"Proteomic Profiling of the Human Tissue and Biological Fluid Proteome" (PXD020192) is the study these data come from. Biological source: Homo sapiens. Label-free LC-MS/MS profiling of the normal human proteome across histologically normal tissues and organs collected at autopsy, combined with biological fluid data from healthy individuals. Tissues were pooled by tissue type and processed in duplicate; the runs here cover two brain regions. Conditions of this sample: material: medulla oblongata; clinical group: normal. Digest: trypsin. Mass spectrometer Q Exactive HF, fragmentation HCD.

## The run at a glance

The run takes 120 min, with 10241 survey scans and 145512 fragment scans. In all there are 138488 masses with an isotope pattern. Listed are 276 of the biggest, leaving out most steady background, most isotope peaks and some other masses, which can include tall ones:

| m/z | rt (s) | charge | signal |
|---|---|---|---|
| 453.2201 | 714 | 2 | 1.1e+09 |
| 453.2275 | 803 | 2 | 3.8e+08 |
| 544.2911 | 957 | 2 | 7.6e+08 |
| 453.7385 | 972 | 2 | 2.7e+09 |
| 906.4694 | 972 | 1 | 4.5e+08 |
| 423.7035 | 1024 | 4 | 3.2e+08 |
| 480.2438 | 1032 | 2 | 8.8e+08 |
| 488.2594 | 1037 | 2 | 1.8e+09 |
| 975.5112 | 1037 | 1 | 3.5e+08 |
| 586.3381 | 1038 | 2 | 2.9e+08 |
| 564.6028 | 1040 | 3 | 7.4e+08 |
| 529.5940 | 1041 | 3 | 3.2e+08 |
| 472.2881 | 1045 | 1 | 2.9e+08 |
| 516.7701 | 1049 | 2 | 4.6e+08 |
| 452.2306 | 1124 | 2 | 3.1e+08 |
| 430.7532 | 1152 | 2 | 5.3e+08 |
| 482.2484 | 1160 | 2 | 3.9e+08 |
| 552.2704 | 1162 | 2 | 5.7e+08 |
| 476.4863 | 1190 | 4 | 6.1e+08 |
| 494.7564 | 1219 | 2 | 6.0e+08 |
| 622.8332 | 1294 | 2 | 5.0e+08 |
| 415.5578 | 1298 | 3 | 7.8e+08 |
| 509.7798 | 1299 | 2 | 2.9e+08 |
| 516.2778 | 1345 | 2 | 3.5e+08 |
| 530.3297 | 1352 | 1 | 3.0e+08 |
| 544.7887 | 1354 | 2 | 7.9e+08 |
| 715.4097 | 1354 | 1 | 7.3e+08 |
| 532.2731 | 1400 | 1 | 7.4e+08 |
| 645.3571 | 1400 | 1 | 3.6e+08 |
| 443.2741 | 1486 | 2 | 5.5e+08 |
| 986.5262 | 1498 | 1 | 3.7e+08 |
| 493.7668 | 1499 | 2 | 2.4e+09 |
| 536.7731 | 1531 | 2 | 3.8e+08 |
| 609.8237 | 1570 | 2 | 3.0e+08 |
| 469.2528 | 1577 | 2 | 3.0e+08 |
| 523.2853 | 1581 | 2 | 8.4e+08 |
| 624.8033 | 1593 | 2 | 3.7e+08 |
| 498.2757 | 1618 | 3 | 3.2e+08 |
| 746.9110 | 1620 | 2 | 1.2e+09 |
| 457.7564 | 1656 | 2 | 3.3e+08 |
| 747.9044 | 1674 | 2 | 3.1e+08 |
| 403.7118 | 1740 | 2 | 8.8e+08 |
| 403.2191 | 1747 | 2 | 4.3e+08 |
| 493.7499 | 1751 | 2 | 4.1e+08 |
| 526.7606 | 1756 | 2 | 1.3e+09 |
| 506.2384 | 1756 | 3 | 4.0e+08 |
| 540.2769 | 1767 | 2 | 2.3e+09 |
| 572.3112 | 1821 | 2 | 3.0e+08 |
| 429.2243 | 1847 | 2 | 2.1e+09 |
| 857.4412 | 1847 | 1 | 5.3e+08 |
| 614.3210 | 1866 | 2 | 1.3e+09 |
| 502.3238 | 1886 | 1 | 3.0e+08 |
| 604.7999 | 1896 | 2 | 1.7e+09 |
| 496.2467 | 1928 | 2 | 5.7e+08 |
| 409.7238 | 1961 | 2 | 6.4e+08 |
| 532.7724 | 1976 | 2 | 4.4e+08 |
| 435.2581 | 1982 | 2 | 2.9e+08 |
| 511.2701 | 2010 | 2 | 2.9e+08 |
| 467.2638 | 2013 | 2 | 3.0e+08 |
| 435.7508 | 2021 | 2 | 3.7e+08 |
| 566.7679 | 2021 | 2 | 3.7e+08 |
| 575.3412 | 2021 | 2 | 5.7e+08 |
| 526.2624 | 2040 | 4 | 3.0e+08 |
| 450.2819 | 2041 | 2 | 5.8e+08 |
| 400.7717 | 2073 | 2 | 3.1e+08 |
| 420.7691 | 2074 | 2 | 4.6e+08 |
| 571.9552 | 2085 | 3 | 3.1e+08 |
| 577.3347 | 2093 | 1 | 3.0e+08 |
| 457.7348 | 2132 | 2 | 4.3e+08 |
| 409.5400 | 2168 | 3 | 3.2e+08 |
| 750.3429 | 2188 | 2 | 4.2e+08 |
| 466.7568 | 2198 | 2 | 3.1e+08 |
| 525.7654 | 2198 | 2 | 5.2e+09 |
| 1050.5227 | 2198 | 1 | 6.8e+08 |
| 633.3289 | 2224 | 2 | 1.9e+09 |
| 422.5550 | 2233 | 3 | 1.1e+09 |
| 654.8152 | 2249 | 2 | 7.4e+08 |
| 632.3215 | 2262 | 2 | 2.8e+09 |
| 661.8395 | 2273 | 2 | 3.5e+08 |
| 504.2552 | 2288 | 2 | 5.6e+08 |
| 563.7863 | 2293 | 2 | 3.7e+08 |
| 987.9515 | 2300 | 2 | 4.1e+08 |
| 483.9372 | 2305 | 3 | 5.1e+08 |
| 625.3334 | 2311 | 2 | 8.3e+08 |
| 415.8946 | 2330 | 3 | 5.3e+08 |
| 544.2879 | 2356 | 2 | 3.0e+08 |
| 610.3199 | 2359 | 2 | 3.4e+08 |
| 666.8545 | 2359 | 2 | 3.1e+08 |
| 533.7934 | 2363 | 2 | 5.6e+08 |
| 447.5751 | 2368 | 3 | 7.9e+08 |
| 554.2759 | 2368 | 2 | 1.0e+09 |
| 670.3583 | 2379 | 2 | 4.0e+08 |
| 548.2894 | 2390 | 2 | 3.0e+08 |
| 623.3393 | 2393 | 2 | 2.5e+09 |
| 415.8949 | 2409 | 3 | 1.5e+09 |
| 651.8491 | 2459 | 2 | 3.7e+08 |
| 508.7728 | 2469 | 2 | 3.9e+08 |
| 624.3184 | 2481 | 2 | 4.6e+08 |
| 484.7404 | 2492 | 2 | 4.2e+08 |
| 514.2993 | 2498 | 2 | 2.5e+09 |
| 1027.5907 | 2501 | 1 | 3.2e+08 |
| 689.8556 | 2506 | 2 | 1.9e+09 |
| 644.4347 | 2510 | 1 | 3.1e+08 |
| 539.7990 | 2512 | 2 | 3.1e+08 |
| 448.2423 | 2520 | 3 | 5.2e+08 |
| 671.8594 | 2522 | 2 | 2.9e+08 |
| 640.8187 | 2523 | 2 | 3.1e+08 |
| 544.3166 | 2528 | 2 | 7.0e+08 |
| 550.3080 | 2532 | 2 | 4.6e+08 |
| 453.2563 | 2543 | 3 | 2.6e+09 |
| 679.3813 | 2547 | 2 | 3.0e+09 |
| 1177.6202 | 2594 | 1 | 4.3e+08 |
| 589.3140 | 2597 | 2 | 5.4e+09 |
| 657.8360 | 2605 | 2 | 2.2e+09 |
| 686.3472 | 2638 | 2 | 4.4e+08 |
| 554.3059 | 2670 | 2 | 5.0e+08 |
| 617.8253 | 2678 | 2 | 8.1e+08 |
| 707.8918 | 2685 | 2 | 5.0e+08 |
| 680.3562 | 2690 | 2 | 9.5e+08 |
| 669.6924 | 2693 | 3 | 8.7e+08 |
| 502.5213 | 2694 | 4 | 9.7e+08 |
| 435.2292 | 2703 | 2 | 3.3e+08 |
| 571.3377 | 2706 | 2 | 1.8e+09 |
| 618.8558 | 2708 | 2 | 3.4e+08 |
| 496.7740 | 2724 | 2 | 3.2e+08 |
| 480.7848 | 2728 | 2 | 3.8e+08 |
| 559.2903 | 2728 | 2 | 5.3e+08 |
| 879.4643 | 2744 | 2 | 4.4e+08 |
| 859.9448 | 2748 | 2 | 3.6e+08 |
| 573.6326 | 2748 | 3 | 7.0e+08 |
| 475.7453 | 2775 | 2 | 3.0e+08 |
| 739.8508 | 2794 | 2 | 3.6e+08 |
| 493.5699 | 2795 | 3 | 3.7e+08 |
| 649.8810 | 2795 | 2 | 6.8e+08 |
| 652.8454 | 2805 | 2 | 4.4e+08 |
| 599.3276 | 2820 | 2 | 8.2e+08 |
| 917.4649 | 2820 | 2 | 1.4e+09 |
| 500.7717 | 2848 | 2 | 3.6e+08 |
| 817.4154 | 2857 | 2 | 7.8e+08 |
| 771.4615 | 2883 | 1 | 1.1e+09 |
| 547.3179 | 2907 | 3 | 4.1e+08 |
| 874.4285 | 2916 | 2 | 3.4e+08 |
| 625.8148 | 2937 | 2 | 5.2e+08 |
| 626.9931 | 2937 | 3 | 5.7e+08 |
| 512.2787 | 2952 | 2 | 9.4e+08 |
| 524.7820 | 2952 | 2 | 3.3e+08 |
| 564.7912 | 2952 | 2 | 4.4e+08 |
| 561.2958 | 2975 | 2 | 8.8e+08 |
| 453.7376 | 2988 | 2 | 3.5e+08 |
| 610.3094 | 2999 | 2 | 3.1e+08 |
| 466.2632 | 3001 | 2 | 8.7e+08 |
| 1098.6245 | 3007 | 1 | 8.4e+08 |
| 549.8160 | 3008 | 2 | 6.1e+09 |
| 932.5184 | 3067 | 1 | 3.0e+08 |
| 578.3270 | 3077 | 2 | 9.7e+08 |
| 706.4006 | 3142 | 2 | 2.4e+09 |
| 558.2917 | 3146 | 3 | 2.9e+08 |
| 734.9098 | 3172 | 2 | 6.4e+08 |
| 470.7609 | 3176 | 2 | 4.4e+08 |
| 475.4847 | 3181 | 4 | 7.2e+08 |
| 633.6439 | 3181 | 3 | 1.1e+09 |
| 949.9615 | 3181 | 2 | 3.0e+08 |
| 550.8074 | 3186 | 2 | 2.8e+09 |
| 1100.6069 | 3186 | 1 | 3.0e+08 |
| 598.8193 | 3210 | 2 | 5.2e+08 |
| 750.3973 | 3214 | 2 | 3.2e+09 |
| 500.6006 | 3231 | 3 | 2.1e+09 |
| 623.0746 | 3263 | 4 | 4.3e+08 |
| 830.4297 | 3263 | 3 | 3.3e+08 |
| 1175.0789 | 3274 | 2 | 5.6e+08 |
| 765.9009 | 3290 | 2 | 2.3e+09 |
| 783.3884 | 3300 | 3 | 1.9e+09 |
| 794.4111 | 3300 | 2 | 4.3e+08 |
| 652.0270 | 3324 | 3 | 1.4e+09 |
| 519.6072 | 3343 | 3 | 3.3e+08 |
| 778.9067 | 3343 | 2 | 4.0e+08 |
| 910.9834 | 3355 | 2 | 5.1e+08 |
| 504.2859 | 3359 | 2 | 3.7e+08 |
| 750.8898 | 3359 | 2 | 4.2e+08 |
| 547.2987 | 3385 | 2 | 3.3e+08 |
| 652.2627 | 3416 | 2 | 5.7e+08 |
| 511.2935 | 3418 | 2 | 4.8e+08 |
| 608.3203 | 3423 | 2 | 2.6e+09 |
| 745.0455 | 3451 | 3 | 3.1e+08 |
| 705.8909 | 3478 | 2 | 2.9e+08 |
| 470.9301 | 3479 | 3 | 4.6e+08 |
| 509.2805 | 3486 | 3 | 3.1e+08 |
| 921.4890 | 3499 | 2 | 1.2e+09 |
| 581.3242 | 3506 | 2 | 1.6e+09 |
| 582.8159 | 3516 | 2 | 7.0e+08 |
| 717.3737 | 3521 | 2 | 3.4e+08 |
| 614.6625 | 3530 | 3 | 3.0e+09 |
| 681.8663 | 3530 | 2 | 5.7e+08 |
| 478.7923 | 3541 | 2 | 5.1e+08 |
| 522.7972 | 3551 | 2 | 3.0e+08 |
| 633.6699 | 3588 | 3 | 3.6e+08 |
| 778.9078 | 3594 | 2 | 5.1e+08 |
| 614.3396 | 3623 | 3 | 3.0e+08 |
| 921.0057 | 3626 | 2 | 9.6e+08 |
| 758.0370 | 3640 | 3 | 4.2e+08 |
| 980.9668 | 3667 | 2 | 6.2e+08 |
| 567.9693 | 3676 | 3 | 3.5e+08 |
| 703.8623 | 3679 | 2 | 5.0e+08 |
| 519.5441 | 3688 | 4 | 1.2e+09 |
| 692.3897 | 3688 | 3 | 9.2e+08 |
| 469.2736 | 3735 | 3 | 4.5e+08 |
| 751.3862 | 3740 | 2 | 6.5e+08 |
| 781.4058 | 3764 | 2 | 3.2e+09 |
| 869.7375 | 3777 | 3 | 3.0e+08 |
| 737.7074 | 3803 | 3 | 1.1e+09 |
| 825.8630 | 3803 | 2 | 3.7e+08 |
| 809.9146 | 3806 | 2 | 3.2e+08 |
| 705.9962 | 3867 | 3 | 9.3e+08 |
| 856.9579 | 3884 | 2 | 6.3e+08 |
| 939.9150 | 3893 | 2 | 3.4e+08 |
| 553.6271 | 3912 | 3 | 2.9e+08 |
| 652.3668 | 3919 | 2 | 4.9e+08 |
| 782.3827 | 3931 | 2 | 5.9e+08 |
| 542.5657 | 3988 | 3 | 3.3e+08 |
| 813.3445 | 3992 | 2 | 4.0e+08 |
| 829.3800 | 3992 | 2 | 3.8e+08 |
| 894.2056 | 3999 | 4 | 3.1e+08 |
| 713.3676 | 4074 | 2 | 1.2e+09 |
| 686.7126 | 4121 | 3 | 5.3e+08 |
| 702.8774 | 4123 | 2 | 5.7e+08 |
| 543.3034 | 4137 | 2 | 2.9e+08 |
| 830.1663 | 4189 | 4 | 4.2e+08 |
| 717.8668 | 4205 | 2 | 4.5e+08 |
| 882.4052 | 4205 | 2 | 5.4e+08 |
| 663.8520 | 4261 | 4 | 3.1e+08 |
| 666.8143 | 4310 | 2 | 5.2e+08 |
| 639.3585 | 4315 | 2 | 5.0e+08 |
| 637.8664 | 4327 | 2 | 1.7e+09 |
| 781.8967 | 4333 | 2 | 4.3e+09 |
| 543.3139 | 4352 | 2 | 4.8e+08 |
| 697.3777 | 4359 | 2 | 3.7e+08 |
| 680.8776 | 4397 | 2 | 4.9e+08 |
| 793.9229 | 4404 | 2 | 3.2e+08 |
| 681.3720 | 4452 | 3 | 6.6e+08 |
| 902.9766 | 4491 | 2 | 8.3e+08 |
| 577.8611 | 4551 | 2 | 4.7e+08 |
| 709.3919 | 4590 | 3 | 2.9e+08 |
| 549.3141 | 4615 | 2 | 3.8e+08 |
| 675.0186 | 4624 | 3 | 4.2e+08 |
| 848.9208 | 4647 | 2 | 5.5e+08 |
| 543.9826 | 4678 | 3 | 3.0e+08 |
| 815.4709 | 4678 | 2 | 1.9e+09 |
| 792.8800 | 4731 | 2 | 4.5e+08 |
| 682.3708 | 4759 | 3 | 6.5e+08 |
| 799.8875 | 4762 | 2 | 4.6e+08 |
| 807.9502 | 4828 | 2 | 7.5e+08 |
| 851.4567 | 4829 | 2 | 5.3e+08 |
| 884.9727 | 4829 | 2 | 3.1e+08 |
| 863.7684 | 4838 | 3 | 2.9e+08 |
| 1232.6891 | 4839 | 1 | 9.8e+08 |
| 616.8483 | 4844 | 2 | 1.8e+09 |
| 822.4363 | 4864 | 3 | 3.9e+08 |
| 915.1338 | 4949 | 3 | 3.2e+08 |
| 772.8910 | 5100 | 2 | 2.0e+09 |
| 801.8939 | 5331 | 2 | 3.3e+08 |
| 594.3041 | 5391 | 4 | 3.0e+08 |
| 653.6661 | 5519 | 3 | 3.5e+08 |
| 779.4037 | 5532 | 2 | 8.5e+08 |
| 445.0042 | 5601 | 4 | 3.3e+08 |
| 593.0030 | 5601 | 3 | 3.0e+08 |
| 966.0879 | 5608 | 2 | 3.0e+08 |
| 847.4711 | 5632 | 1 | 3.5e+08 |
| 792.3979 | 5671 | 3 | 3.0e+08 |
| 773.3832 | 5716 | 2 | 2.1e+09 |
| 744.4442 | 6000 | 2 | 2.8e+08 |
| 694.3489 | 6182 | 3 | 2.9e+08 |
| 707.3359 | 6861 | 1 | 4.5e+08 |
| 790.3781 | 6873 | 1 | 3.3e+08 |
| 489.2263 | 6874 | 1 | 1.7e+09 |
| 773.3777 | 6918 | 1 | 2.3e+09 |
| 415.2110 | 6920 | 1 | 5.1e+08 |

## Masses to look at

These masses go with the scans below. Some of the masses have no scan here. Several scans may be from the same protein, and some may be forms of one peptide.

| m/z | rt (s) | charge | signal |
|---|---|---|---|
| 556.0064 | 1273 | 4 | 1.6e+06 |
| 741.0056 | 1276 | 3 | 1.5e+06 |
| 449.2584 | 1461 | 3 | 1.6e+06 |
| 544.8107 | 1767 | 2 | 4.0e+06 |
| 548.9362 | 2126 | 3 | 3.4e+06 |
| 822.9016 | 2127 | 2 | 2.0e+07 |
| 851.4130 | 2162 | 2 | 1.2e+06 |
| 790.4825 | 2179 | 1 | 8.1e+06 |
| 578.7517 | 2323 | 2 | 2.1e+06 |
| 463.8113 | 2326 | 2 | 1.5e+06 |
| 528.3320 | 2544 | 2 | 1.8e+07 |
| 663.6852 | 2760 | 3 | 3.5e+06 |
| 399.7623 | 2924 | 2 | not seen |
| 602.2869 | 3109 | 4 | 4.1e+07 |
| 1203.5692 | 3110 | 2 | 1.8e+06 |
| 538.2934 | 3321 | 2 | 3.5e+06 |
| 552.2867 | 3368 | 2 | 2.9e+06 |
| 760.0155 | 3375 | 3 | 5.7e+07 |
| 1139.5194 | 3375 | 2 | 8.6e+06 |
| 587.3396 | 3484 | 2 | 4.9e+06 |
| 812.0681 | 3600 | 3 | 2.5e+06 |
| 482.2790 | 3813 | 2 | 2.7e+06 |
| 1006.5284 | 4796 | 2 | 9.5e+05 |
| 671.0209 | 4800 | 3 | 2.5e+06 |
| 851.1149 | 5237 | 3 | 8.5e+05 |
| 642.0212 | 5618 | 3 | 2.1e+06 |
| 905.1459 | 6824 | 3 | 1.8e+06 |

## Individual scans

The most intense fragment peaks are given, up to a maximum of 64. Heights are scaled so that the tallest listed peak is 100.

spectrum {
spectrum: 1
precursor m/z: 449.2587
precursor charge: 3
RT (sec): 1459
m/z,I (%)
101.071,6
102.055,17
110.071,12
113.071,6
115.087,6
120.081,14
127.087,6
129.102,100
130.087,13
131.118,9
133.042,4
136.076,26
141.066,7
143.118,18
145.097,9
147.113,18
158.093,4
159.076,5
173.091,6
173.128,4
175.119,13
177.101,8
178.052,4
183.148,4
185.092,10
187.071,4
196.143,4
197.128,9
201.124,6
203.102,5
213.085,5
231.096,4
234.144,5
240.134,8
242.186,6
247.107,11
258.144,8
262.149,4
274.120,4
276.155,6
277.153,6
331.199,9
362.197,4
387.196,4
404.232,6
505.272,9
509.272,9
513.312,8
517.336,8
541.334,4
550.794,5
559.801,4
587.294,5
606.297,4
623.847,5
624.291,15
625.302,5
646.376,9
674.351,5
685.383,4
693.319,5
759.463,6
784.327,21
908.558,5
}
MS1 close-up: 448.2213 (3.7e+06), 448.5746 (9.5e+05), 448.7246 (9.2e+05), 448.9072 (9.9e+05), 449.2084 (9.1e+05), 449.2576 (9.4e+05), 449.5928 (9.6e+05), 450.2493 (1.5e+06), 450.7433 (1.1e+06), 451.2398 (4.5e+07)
Peak identities: {"147.113": "y1", "276.155": "y2", "517.336": "y4", "646.376": "y5", "759.463": "y6", "559.801": "y9 2+", "623.847": "y10 2+", "129.102": "y1-H2O", "130.087": "y1-NH3", "258.144": "y2-H2O", "550.794": "y9-H2O 2+", "102.055": "imm E"}
Candidate: VKETELELKEK
ID confidence: fairly high, 90%

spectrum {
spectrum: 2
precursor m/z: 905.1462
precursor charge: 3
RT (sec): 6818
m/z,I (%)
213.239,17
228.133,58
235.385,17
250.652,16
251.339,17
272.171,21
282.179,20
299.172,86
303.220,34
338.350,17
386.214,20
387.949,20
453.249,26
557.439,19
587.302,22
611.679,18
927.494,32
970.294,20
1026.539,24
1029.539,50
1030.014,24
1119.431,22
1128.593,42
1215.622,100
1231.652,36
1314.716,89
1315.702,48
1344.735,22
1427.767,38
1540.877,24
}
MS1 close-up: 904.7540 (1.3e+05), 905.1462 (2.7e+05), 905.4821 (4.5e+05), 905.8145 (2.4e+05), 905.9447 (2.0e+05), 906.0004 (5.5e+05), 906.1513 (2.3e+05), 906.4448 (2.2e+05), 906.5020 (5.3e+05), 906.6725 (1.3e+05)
Peak identities: {"272.171": "y2", "386.214": "y3", "1029.539": "y8", "1128.593": "y9", "1215.622": "y10", "1314.716": "y11", "1427.767": "y12", "1540.877": "y13", "1030.014": "y18 2+", "228.133": "b2", "299.172": "b3"}
Candidate: INALTAASEAAC(cam)LIVSVDETIK(cam)NPR
ID confidence: very low, 20%
Competing matches: INALTAASEAAC(cam)LIVSVDE(cam)TIKNPR [very low, 10%]; INALTAASEAAC(cam)LIVSVD(cam)ETIKNPR [very low, 5%]

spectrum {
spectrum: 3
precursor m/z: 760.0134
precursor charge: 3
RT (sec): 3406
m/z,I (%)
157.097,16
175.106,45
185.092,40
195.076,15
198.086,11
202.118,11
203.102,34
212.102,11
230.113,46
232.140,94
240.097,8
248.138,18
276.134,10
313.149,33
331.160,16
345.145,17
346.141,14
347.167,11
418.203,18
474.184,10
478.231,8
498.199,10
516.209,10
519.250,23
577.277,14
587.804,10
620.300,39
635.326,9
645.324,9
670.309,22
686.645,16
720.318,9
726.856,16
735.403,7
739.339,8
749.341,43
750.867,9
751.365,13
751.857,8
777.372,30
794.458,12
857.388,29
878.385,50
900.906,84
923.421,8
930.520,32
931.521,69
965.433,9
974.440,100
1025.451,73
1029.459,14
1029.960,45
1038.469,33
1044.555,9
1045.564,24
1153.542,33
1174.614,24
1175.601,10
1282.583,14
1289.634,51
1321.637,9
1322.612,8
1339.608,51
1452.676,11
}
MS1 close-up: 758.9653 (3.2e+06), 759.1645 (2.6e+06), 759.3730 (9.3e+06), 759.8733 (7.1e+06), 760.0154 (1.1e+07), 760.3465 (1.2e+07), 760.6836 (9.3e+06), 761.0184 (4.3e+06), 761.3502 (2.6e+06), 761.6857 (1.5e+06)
Peak identities: {"232.140": "y2", "347.167": "y3", "418.203": "y4", "519.250": "y5", "620.300": "y6", "749.341": "y7", "878.385": "y8", "1025.451": "y9", "1153.542": "y10", "577.277": "y10 2+", "1282.583": "y11", "1339.608": "y12", "670.309": "y12 2+", "726.856": "y13 2+", "777.372": "y14 2+", "857.388": "y15 2+", "900.906": "y16 2+", "974.440": "y17 2+", "1038.469": "y18 2+", "203.102": "b2", "331.160": "b3", "478.231": "b4", "965.433": "y17-H2O 2+", "1029.459": "y18-H2O 2+", "1029.960": "y18-NH3 2+", "185.092": "b2-H2O", "313.149": "b3-H2O", "175.106": "a2", "202.118": "internal TQ-CO", "212.102": "internal TQ-H2O", "230.113": "internal TQ", "248.138": "internal QF-CO", "276.134": "internal QF"}
Candidate: TTQFSC(cam)TLGEKFEETTADGR
ID confidence: high, 99%

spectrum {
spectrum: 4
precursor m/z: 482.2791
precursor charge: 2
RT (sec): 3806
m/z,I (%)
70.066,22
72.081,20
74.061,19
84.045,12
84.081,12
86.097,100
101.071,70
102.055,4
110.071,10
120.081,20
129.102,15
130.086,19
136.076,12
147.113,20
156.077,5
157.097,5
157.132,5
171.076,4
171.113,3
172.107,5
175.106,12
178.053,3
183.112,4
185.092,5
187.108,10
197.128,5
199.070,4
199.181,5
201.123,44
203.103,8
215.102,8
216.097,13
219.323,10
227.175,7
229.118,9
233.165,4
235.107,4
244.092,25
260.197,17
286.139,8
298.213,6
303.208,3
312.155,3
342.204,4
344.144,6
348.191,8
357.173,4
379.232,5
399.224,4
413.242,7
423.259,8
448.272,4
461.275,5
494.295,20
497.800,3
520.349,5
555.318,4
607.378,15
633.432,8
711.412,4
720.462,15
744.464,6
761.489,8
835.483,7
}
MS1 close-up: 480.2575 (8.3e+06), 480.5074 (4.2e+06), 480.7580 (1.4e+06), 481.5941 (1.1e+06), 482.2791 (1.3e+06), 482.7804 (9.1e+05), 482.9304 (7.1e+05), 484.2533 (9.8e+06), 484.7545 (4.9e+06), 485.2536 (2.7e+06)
Peak identities: {"147.113": "y1", "260.197": "y2", "423.259": "y3", "494.295": "y4", "607.378": "y5", "720.462": "y6", "835.483": "y7", "244.092": "b2", "357.173": "b3", "129.102": "y1-H2O", "130.086": "y1-NH3", "101.071": "a1", "216.097": "a2", "199.181": "internal LI-CO", "201.123": "internal DL-CO", "227.175": "internal LI", "229.118": "internal DL", "235.107": "internal AY", "298.213": "internal LIA", "342.204": "internal DLI", "348.191": "internal IAY", "461.275": "internal LIAY", "84.081": "imm K-NH3", "86.097": "imm L/I", "136.076": "imm Y"}
Candidate: (cam)-ADLIAYLK
ID confidence: fairly high, 85%

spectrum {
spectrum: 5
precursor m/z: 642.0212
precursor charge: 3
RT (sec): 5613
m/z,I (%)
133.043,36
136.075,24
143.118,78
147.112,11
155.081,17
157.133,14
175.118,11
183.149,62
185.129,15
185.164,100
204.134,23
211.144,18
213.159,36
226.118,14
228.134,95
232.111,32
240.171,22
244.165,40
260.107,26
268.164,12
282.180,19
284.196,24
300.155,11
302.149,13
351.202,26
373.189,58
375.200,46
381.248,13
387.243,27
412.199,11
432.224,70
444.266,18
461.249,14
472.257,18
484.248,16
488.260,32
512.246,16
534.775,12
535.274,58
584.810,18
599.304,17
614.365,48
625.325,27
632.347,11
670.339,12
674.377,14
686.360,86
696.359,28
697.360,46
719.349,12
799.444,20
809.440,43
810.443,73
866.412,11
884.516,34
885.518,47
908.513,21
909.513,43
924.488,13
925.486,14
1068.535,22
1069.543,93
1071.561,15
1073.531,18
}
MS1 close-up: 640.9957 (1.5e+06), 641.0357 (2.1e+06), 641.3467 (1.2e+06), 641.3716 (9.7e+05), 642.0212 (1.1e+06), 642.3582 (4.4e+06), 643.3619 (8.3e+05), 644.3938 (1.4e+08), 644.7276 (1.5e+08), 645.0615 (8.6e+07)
Peak identities: {"147.112": "y1", "461.249": "y3", "686.360": "y5", "799.444": "y6", "185.129": "b2", "300.155": "b3", "599.304": "b6", "670.339": "b7", "157.133": "a2"}
Candidate: IADLGEALATAVIPQWQK
ID confidence: fairly high, 90%

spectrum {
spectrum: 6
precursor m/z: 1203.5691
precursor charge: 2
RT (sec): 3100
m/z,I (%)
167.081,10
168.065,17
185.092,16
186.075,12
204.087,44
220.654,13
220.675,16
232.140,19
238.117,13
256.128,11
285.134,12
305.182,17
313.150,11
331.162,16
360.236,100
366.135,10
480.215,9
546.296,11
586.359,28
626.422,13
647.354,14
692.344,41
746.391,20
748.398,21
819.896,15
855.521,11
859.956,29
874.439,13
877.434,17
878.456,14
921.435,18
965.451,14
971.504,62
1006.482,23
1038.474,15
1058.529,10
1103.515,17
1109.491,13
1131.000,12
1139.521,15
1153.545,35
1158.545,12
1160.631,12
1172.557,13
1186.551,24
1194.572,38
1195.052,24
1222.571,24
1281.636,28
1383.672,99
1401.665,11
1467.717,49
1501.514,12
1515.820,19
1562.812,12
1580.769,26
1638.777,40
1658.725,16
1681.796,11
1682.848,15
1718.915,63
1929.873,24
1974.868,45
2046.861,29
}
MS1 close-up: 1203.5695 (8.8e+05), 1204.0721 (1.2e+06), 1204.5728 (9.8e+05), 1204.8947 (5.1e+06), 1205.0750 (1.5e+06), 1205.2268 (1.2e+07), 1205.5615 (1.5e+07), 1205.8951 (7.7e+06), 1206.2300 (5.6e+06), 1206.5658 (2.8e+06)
Against scan 3, the neutral mass is about 128.11 Da heavier. The peaks in common include scan 3's b3. Moved by the same mass: scan 3's y2 to 360.236 (y3 here), y4 to 546.296 (y5 here), y5 to 647.354 (y6 here), y6 to 748.398 (y7 here), y7 to 877.434 (y8 here).
Peak identities: {"360.236": "y3", "546.296": "y5", "647.354": "y6", "748.398": "y7", "877.434": "y8", "1006.482": "y9", "1153.545": "y10", "1281.636": "y11", "1467.717": "y13", "1580.769": "y14", "921.435": "y16 2+", "1038.474": "y18 2+", "331.162": "b3", "1658.725": "b14", "2046.861": "b18", "1562.812": "y14-H2O", "185.092": "b2-H2O", "313.150": "b3-H2O", "1194.572": "precursor-H2O 2+", "1195.052": "precursor-NH3 2+"}
Candidate: TTQFSC(cam)TLGEKFEETTADGRK
ID confidence: high, 99%

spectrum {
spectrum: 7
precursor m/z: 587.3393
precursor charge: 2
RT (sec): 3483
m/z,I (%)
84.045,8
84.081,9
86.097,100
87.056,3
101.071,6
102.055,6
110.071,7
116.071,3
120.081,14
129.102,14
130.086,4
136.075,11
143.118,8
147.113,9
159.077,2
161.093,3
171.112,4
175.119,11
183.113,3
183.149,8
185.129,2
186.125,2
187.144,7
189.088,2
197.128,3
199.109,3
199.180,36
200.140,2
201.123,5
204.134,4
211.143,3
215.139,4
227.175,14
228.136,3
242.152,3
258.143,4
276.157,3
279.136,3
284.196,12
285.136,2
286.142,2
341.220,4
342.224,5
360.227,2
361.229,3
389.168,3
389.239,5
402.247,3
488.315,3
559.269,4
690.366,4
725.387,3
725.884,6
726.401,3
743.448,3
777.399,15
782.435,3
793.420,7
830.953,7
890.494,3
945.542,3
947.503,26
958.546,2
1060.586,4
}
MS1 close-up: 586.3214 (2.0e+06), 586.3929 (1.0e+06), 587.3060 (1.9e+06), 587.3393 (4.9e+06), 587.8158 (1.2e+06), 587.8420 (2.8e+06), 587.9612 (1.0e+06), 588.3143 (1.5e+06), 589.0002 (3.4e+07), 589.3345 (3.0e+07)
Peak identities: {"147.113": "y1", "276.157": "y2", "389.239": "y3", "690.366": "y6", "777.399": "y7", "947.503": "y9", "1060.586": "y10", "227.175": "b2", "284.196": "b3", "129.102": "y1-H2O", "130.086": "y1-NH3", "258.143": "y2-H2O", "199.180": "a2", "143.118": "internal LG-CO", "171.112": "internal LG", "183.113": "internal IS-H2O", "201.123": "internal IS", "389.168": "internal SSDV", "84.045": "imm E-H2O", "84.081": "imm K-NH3", "86.097": "imm L/I", "102.055": "imm E"}
Candidate: LLGISSDVIEK
ID confidence: high, 99%

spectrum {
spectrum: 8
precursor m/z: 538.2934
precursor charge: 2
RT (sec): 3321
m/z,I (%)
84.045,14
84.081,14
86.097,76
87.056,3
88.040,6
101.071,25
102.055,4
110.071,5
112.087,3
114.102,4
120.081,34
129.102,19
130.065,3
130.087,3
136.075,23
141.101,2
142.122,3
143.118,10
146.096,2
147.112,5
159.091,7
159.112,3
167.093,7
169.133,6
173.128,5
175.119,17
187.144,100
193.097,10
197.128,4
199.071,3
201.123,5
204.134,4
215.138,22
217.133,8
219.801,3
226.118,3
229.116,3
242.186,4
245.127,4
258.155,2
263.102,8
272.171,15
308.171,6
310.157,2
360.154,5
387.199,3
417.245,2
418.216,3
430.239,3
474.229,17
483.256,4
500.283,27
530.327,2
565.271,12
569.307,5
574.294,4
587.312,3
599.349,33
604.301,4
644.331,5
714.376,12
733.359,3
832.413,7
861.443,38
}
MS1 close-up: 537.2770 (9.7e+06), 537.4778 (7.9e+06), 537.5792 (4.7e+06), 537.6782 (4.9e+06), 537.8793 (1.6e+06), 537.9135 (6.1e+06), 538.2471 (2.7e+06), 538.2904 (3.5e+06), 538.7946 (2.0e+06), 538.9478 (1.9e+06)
Peak identities: {"175.119": "y1", "500.283": "y4", "599.349": "y5", "714.376": "y6", "861.443": "y7", "215.138": "b2", "483.256": "y4-NH3", "197.128": "b2-H2O", "187.144": "a2", "201.123": "internal VE-CO", "229.116": "internal VE", "263.102": "internal FD", "84.045": "imm E-H2O", "86.097": "imm L/I", "88.040": "imm D", "102.055": "imm E", "112.087": "imm R-NH3", "120.081": "imm F"}
Candidate: TIFDVPVER
ID confidence: high, 99%

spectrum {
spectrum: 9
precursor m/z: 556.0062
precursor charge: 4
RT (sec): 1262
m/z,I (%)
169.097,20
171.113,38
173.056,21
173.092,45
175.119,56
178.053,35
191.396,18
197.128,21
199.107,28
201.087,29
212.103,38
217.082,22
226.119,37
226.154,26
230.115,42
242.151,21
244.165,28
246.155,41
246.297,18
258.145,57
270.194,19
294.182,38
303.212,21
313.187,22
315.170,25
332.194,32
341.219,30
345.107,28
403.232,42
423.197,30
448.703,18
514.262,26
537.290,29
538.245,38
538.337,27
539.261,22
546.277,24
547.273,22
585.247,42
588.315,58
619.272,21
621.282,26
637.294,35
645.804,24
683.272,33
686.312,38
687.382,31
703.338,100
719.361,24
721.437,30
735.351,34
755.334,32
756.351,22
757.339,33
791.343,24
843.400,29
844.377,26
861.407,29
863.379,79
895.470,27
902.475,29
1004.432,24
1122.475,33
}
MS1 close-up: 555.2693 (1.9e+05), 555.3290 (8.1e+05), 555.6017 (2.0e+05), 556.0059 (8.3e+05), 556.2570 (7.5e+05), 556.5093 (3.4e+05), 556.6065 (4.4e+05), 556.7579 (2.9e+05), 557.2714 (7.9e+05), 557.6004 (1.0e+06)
Peak identities: {"332.194": "y3", "403.232": "y4", "588.315": "y6", "703.338": "y7", "863.379": "y8", "585.247": "b5", "686.312": "b6", "757.339": "b7", "844.377": "b8", "258.145": "y2-NH3", "315.170": "y3-NH3", "514.262": "y5-NH3", "226.119": "b2-H2O", "621.282": "b12-H2O 2+", "313.187": "a3"}
Candidate: KDPEDTASKAESVC(cam)DGQAGQK
ID confidence: fairly high, 90%

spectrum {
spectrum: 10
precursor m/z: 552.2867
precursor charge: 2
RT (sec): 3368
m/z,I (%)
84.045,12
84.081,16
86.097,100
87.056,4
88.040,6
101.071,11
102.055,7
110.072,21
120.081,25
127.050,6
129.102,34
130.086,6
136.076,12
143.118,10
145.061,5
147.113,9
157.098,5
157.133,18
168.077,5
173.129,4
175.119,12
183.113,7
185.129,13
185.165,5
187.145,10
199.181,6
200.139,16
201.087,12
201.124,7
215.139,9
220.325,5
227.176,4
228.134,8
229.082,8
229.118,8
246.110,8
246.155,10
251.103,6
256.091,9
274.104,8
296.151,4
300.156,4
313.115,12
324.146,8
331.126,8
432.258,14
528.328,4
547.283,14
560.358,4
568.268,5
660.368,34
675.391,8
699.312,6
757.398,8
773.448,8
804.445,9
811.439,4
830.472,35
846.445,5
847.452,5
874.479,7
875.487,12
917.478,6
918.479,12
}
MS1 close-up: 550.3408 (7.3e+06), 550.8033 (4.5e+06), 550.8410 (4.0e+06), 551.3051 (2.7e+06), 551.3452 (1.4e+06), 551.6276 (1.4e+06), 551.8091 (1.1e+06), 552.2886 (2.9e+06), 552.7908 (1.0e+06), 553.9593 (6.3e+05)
Peak identities: {"147.113": "y1", "660.368": "y6", "773.448": "y7", "830.472": "y8", "917.478": "y9", "274.104": "b3", "331.126": "b4", "129.102": "y1-H2O", "130.086": "y1-NH3", "256.091": "b3-H2O", "313.115": "b4-H2O", "246.110": "a3", "300.156": "internal LEG", "84.045": "imm E-H2O", "84.081": "imm K-NH3", "86.097": "imm L/I", "88.040": "imm D", "102.055": "imm E"}
Candidate: GESGLVLEGDK
ID confidence: fairly high, 90%

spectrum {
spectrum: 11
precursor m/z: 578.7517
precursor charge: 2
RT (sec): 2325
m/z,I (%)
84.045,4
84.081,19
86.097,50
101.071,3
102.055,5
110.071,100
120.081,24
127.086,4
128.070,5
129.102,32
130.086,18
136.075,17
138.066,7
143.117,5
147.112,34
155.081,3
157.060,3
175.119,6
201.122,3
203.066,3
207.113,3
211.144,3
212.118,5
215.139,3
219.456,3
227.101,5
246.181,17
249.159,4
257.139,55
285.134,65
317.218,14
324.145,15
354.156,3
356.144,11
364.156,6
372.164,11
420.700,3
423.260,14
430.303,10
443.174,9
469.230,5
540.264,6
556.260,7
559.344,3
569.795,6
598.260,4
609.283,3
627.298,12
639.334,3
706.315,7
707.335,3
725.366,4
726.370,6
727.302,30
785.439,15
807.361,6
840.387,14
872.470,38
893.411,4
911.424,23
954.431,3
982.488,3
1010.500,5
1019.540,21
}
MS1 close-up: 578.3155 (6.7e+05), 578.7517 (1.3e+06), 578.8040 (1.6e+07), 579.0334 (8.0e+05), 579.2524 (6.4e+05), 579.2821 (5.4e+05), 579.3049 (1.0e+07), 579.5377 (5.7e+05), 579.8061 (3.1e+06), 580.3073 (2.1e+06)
Peak identities: {"175.119": "y1", "706.315": "y5", "807.361": "y6", "954.431": "y7", "203.066": "b2", "84.045": "imm E-H2O", "86.097": "imm L/I", "102.055": "imm E", "120.081": "imm F"}
Candidate: SDFTEEIC(cam)R
ID confidence: low, 50%

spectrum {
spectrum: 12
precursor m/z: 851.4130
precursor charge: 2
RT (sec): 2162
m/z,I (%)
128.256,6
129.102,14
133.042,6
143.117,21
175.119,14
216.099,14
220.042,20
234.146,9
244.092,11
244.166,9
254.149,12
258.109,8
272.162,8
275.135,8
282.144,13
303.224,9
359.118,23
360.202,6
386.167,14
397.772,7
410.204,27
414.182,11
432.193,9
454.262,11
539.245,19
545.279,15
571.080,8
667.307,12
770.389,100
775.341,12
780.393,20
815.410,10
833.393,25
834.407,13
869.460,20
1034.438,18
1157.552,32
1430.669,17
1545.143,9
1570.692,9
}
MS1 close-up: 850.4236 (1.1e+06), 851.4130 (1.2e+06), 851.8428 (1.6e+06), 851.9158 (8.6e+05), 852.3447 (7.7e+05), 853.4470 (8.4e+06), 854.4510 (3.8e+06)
Peak identities: {"175.119": "y1", "360.202": "y3", "770.389": "y7", "869.460": "y8", "1430.669": "y12", "272.162": "b2", "432.193": "b3", "545.279": "b4", "1157.552": "b9", "254.149": "b2-H2O", "414.182": "b3-H2O", "143.117": "a1", "244.166": "a2"}
Candidate: (cam)-ITC(cam)LC(cam)QVPQNAANR
ID confidence: medium, 70%

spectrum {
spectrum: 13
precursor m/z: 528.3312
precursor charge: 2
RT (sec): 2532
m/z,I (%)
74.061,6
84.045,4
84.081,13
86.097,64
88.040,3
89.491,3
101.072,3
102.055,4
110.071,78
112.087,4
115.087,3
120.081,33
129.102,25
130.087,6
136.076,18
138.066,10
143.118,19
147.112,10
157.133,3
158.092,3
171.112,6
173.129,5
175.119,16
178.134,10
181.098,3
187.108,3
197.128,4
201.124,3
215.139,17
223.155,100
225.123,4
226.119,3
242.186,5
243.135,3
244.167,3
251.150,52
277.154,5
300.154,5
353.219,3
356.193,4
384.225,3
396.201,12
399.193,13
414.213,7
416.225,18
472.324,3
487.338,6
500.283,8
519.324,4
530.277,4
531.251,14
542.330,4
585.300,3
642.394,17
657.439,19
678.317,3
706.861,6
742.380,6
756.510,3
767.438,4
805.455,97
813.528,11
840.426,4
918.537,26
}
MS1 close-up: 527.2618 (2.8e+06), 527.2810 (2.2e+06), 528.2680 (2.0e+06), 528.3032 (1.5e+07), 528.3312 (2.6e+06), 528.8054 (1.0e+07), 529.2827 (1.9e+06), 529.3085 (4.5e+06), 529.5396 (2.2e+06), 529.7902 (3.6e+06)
Peak identities: {"147.112": "y1", "487.338": "y4", "657.439": "y6", "756.510": "y7", "813.528": "y8", "243.135": "b2", "300.154": "b3", "129.102": "y1-H2O", "130.087": "y1-NH3", "225.123": "b2-H2O", "102.055": "a1", "215.139": "a2", "519.324": "precursor-H2O 2+", "84.045": "imm E-H2O", "84.081": "imm K-NH3", "86.097": "imm L/I", "112.087": "imm R-NH3"}
Candidate: ELGVGIALRK
ID confidence: high, 99%

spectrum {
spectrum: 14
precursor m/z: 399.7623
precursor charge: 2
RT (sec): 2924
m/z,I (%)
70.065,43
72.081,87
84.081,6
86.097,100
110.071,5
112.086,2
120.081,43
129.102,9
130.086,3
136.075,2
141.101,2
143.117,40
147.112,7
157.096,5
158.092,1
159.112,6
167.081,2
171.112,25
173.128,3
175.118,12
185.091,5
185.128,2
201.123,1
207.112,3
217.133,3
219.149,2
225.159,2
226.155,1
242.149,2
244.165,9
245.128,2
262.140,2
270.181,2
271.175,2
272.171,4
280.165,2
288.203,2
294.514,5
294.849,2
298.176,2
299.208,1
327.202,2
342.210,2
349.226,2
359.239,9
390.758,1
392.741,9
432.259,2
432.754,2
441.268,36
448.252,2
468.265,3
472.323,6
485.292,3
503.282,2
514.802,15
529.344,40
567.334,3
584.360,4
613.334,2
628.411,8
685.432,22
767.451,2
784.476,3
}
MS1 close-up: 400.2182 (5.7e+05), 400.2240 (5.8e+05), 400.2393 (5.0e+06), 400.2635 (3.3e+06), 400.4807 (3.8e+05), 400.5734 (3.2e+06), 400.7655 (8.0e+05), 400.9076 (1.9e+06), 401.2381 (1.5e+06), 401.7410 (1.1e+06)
Peak identities: {"175.118": "y1", "288.203": "y2", "359.239": "y3", "472.323": "y4", "529.344": "y5", "628.411": "y6", "685.432": "y7", "171.112": "b2", "270.181": "b3", "327.202": "b4", "158.092": "y1-NH3", "271.175": "y2-NH3", "342.210": "y3-NH3", "143.117": "a2", "299.208": "a4", "390.758": "precursor-H2O 2+", "129.102": "internal GV-CO", "157.096": "internal GV", "185.128": "internal IA", "242.149": "internal GIA", "72.081": "imm V", "86.097": "imm L/I", "112.086": "imm R-NH3"}
Candidate: LGVGIALR
ID confidence: high, 99%

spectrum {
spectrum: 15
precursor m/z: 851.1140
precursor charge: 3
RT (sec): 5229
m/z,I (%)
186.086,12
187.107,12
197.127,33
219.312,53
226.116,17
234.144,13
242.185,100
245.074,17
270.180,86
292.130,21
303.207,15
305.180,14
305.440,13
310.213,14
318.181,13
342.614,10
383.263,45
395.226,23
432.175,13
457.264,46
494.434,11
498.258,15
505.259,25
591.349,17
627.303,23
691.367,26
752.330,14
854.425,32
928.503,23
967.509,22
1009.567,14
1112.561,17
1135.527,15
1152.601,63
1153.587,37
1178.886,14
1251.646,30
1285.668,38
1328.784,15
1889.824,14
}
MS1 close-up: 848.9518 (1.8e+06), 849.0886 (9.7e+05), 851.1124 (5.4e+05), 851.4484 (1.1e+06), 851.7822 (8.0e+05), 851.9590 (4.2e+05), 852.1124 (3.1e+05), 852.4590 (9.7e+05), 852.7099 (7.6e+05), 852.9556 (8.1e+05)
Peak identities: {"234.144": "y2", "305.180": "y3", "505.259": "y5", "691.367": "y7", "854.425": "y8", "967.509": "y9", "1152.601": "y11", "1251.646": "y12", "270.180": "b2", "383.263": "b3", "1009.567": "b9", "242.185": "a2", "186.086": "internal GQ", "187.107": "internal VS", "197.127": "internal PV", "245.074": "internal DE", "292.130": "internal YQ", "310.213": "internal LPV"}
Candidate: (cam)-VILPVSVDEYQVGQLYSVAEASK
ID confidence: medium, 70%

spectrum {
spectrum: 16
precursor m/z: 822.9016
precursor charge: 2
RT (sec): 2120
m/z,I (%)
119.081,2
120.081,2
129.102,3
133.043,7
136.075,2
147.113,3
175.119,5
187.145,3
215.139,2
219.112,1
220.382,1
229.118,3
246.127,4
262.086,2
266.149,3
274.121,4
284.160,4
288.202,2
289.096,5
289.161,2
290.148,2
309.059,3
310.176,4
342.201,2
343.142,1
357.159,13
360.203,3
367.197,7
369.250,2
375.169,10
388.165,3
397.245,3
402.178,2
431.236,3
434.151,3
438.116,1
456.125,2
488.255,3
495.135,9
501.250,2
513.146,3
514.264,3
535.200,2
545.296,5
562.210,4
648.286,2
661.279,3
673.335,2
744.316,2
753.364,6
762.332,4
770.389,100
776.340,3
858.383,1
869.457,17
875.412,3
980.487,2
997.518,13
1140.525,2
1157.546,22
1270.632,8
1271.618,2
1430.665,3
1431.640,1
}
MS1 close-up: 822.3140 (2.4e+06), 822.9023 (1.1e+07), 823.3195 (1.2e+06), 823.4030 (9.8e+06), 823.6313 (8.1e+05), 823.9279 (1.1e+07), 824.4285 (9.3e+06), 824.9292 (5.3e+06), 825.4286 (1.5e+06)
Peak identities: {"175.119": "y1", "289.161": "y2", "360.203": "y3", "431.236": "y4", "673.335": "y6", "770.389": "y7", "869.457": "y8", "997.518": "y9", "1157.546": "y10", "1270.632": "y11", "1430.665": "y12", "215.139": "b2", "375.169": "b3", "488.255": "b4", "648.286": "b5", "776.340": "b6", "875.412": "b7", "753.364": "y7-NH3", "980.487": "y9-NH3", "1140.525": "y10-NH3", "357.159": "b3-H2O", "858.383": "b7-NH3", "187.145": "a2", "246.127": "internal C(cam)L-CO", "262.086": "internal TC(cam)", "274.121": "internal C(cam)L", "289.096": "internal C(cam)Q", "388.165": "internal C(cam)QV", "402.178": "internal LC(cam)Q", "434.151": "internal C(cam)LC(cam)", "501.250": "internal LC(cam)QV", "535.200": "internal TC(cam)LC(cam)", "562.210": "internal C(cam)LC(cam)Q", "133.043": "imm C(cam)"}
Candidate: ITC(cam)LC(cam)QVPQNAANR
ID confidence: high, 99%

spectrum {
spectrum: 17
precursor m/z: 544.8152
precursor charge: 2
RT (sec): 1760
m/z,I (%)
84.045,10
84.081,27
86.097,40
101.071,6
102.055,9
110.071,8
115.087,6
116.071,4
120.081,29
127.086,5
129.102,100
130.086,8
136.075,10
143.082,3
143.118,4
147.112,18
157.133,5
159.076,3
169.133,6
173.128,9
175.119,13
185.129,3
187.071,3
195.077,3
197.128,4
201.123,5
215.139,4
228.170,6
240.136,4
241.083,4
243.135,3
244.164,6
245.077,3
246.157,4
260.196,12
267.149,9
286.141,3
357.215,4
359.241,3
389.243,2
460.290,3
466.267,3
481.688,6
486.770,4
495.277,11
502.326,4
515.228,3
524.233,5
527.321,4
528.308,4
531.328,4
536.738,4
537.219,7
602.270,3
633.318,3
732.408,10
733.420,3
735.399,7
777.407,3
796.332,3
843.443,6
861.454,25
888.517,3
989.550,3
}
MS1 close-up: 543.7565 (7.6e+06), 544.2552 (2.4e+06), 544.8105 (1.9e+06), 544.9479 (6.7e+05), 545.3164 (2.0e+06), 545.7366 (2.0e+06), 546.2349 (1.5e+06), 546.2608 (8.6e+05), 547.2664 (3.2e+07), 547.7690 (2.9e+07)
Compared with scan 1, this peptide measures about 257.14 Da lighter. Shared peaks include scan 1's y1. Shifted by that mass, divided by the ion's charge: scan 1's y4 to 260.196 (y2 here), y5 to 389.243 (y3 here), y6 to 502.326 (y4 here), y10 2+ to 495.277 (y8 2+ here).
Peak identities: {"147.112": "y1", "260.196": "y2", "389.243": "y3", "502.326": "y4", "732.408": "y6", "861.454": "y7", "989.550": "y8", "495.277": "y8 2+", "228.170": "b2", "357.215": "b3", "129.102": "y1-H2O", "130.086": "y1-NH3", "843.443": "y7-H2O", "486.770": "y8-NH3 2+", "84.045": "imm E-H2O", "84.081": "imm K-NH3", "86.097": "imm L/I", "102.055": "imm E"}
Candidate: VKETELELK
ID confidence: high, 99%

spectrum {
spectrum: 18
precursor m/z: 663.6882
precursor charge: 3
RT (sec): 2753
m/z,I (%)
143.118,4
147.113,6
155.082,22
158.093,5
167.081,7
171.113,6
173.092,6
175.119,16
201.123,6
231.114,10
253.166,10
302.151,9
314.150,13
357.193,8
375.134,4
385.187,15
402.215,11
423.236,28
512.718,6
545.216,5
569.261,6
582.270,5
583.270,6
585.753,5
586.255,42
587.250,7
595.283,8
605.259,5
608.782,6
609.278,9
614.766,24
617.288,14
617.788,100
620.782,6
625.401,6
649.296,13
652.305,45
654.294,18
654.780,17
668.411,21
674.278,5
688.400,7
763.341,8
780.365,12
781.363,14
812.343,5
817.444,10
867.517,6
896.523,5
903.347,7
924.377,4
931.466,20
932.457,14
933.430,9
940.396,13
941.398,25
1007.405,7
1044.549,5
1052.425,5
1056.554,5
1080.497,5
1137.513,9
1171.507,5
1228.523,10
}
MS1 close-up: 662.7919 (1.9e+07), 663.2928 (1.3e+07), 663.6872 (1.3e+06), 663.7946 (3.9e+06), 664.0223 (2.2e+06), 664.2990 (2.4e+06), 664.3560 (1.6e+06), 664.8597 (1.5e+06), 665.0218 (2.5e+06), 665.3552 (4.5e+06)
Peak identities: -
Candidate: unassigned

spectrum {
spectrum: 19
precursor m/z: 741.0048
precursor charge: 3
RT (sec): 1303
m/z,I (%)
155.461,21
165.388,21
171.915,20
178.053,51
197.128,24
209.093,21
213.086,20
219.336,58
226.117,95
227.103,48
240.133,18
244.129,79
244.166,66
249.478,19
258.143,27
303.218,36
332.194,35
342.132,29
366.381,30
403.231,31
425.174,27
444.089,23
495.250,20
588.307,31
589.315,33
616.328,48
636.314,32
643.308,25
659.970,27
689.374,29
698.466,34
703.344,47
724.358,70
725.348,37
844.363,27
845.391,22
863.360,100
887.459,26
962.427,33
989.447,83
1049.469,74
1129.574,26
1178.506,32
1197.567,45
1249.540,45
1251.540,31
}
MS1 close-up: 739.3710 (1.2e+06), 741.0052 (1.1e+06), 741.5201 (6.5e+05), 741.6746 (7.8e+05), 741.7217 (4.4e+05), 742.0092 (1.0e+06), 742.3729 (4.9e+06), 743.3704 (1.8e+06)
The same neutral mass as scan 9, in a different charge state. Recurring here: that scan's b8, y3, y4, y6, y7 and y8.
Peak identities: {"332.194": "y3", "403.231": "y4", "588.307": "y6", "703.344": "y7", "863.360": "y8", "962.427": "y9", "1049.469": "y10", "1178.506": "y11", "1249.540": "y12", "989.447": "y19 2+", "244.129": "b2", "844.363": "b8", "258.143": "y2-NH3", "226.117": "b2-H2O", "227.103": "b2-NH3", "213.086": "internal DP"}
Candidate: KDPEDTASKAESVC(cam)DGQAGQK
ID confidence: high, 99%

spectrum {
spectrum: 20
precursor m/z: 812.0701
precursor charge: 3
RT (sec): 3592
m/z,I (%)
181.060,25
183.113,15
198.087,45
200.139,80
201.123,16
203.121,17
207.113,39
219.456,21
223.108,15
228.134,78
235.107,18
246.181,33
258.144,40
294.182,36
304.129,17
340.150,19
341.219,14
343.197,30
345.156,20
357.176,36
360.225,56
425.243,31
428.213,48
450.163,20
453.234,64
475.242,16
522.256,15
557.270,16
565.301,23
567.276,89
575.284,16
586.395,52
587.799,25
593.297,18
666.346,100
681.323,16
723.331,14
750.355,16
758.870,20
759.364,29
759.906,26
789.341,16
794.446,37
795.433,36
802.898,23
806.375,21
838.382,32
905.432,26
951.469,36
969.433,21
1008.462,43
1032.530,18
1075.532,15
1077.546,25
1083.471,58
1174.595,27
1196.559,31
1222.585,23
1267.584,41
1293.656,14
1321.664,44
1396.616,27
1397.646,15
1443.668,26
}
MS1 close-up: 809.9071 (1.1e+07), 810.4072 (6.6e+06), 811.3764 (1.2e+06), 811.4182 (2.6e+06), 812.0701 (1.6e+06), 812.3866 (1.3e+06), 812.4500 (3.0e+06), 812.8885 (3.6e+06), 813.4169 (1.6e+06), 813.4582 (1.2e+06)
Peak identities: {"475.242": "y3", "838.382": "y6", "951.469": "y7", "1222.585": "y10", "593.297": "b5", "557.270": "b9 2+", "1032.530": "y8-H2O", "575.284": "b5-H2O", "723.331": "b6-NH3", "565.301": "a5"}
Candidate: ESKFTFKMNPGDVITFDNWR picked at isotope +2
ID confidence: fairly high, 85%

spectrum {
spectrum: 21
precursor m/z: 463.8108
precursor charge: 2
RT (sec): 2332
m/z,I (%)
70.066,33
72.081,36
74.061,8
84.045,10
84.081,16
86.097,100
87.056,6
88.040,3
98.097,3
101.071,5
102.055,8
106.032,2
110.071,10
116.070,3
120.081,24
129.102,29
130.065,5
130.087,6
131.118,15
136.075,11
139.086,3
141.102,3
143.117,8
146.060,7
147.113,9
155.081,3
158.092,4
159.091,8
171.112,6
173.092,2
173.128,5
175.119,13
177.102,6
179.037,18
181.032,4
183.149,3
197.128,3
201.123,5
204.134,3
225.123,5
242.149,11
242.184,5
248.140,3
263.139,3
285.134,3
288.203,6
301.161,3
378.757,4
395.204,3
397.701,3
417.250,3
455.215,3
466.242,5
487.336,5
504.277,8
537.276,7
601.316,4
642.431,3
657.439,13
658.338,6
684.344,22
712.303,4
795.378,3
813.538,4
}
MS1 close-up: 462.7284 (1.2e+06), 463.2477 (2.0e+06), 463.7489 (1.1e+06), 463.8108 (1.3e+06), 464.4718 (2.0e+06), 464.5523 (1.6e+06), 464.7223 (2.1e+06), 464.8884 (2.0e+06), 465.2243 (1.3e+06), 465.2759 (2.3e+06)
Relative to scan 14, the neutral mass is about 128.10 Da heavier. The peaks in common include scan 14's b2. Shifted by that mass: scan 14's y3 to 487.336 (y4 here), y5 to 657.439 (y6 here).
Peak identities: {"147.113": "y1", "487.336": "y4", "657.439": "y6", "378.757": "y7 2+", "171.112": "b2", "129.102": "y1-H2O", "130.087": "y1-NH3", "143.117": "a2", "242.184": "a3", "242.149": "internal GIA", "72.081": "imm V", "84.081": "imm K-NH3", "86.097": "imm L/I"}
Candidate: LGVGIALRK
ID confidence: medium, 80%

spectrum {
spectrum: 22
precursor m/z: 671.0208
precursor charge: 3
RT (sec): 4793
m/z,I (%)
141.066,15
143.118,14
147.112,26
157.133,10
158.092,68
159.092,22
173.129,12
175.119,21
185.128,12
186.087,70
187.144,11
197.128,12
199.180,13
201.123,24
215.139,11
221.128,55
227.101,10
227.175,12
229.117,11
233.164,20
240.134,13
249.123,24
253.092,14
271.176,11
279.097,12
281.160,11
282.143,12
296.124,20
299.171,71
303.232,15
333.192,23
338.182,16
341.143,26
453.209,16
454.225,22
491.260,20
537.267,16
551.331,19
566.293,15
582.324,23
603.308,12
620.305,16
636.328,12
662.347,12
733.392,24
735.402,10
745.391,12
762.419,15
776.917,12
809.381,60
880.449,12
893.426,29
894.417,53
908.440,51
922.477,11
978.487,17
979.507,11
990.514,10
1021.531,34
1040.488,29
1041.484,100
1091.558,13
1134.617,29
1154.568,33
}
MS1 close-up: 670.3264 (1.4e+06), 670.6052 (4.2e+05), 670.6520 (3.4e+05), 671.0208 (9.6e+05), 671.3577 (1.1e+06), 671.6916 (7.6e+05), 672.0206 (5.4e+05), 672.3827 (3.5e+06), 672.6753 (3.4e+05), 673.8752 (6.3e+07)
Peak identities: {"296.124": "y2", "201.123": "b2", "338.182": "b3", "453.209": "b4", "566.293": "b5", "809.381": "b7", "908.440": "b8", "1021.531": "b9", "1134.617": "b10", "279.097": "y2-NH3", "173.129": "a2", "880.449": "a8", "341.143": "internal PEN"}
Candidate: SIHDIENVLLKPENLYN
ID confidence: high, 99%
Another precursor seems to contribute: NALFC(cam)LESAWK (2+), giving y1 147.112, b2 186.087, b3 299.171, y2 333.192, y4 491.260, y5 620.305, y6 733.392, y8 1040.488

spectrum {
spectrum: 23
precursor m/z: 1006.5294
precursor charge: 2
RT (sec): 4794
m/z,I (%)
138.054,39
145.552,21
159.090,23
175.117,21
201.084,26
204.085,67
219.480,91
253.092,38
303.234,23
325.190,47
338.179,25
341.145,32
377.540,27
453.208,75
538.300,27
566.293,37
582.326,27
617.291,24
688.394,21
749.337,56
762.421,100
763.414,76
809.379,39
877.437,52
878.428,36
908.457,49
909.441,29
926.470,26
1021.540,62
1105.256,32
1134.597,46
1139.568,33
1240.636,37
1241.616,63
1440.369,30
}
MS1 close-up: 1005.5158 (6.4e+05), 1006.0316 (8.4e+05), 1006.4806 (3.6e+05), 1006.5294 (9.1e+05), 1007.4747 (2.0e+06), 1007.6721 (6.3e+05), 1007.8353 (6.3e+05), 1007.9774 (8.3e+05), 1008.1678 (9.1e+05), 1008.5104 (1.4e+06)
Peak identities: {"749.337": "y6", "877.437": "y7", "338.179": "b3", "453.208": "b4", "566.293": "b5", "809.379": "b7", "908.457": "b8", "1021.540": "b9", "1134.597": "b10", "538.300": "a5", "341.145": "internal PEN", "617.291": "internal PENLY"}
Candidate: SIHDIENVLLKPENLYN picked at isotope +1
ID confidence: high, 99%

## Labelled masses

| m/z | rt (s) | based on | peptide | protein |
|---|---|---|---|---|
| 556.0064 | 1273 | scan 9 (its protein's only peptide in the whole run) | KDPEDTASKAESVC(cam)DGQAGQK | BCAS1 (rests on one peptide) |
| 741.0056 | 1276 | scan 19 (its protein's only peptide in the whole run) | KDPEDTASKAESVC(cam)DGQAGQK | BCAS1 (rests on one peptide) |
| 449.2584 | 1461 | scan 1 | VKETELELKEK | SEPTIN8 |
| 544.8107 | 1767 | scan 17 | VKETELELK | SEPTIN8 |
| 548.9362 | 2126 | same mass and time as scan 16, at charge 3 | ITC(cam)LC(cam)QVPQNAANR | AARS1 |
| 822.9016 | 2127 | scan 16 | ITC(cam)LC(cam)QVPQNAANR | AARS1 |
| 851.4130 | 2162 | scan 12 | (cam)-ITC(cam)LC(cam)QVPQNAANR (uncertain) | AARS1, if the peptide is right |
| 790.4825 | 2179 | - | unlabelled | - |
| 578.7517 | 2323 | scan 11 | SDFTEEIC(cam)R (uncertain) | IDH3A, if the peptide is right |
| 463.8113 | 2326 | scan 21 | LGVGIALRK (uncertain) | FABP5, if the peptide is right |
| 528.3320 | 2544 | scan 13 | ELGVGIALRK | FABP5 |
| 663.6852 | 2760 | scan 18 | unlabelled | - |
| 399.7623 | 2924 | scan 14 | LGVGIALR | FABP5 |
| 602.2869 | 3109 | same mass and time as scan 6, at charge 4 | TTQFSC(cam)TLGEKFEETTADGRK | FABP5 |
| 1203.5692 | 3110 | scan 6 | TTQFSC(cam)TLGEKFEETTADGRK | FABP5 |
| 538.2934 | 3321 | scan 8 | TIFDVPVER | BBOX1 |
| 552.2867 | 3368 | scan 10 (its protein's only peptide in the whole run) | GESGLVLEGDK | RPS6KC1 (rests on one peptide) |
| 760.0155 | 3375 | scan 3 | TTQFSC(cam)TLGEKFEETTADGR | FABP5 |
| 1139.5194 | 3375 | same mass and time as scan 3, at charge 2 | TTQFSC(cam)TLGEKFEETTADGR | FABP5 |
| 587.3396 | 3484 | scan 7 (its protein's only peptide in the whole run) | LLGISSDVIEK | FABP6 (rests on one peptide) |
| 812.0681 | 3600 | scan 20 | ESKFTFKMNPGDVITFDNWR picked at isotope +2 | BBOX1 |
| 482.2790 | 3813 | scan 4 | (cam)-ADLIAYLK | CYCS |
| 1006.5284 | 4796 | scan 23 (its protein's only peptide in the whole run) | SIHDIENVLLKPENLYN picked at isotope +1 | CALCRL (rests on one peptide) |
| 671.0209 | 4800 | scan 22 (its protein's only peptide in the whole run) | SIHDIENVLLKPENLYN | CALCRL (rests on one peptide) |
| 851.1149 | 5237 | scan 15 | (cam)-VILPVSVDEYQVGQLYSVAEASK (uncertain) | PITPNA, if the peptide is right |
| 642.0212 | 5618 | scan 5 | IADLGEALATAVIPQWQK | AARS1 |
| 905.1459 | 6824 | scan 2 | INALTAASEAAC(cam)LIVSVDETIK(cam)NPR (only a guess) | CCT7, if the peptide is right |

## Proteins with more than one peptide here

- Scans 1 and 17: 2 peptides of Septin-8 (SEPTIN8, Q92599). These scans cover residues 352-362 of its 483 residues.
- Scans 3, 6, 13 and 14: 4 peptides of Fatty acid-binding protein 5 (FABP5, Q01469). These scans cover residues 25-34 and 62-82 of its 135 residues. Scan 21 may belong here too.
- Scans 5 and 16: 2 peptides of Alanine--tRNA ligase, cytoplasmic (AARS1, P49588). These scans cover residues 795-812 and 899-912 of its 968 residues. Scan 12 may belong here too.
- Scans 8 and 20: 2 peptides of Gamma-butyrobetaine dioxygenase (BBOX1, O75936). These scans cover residues 298-306 and 325-344 of its 387 residues.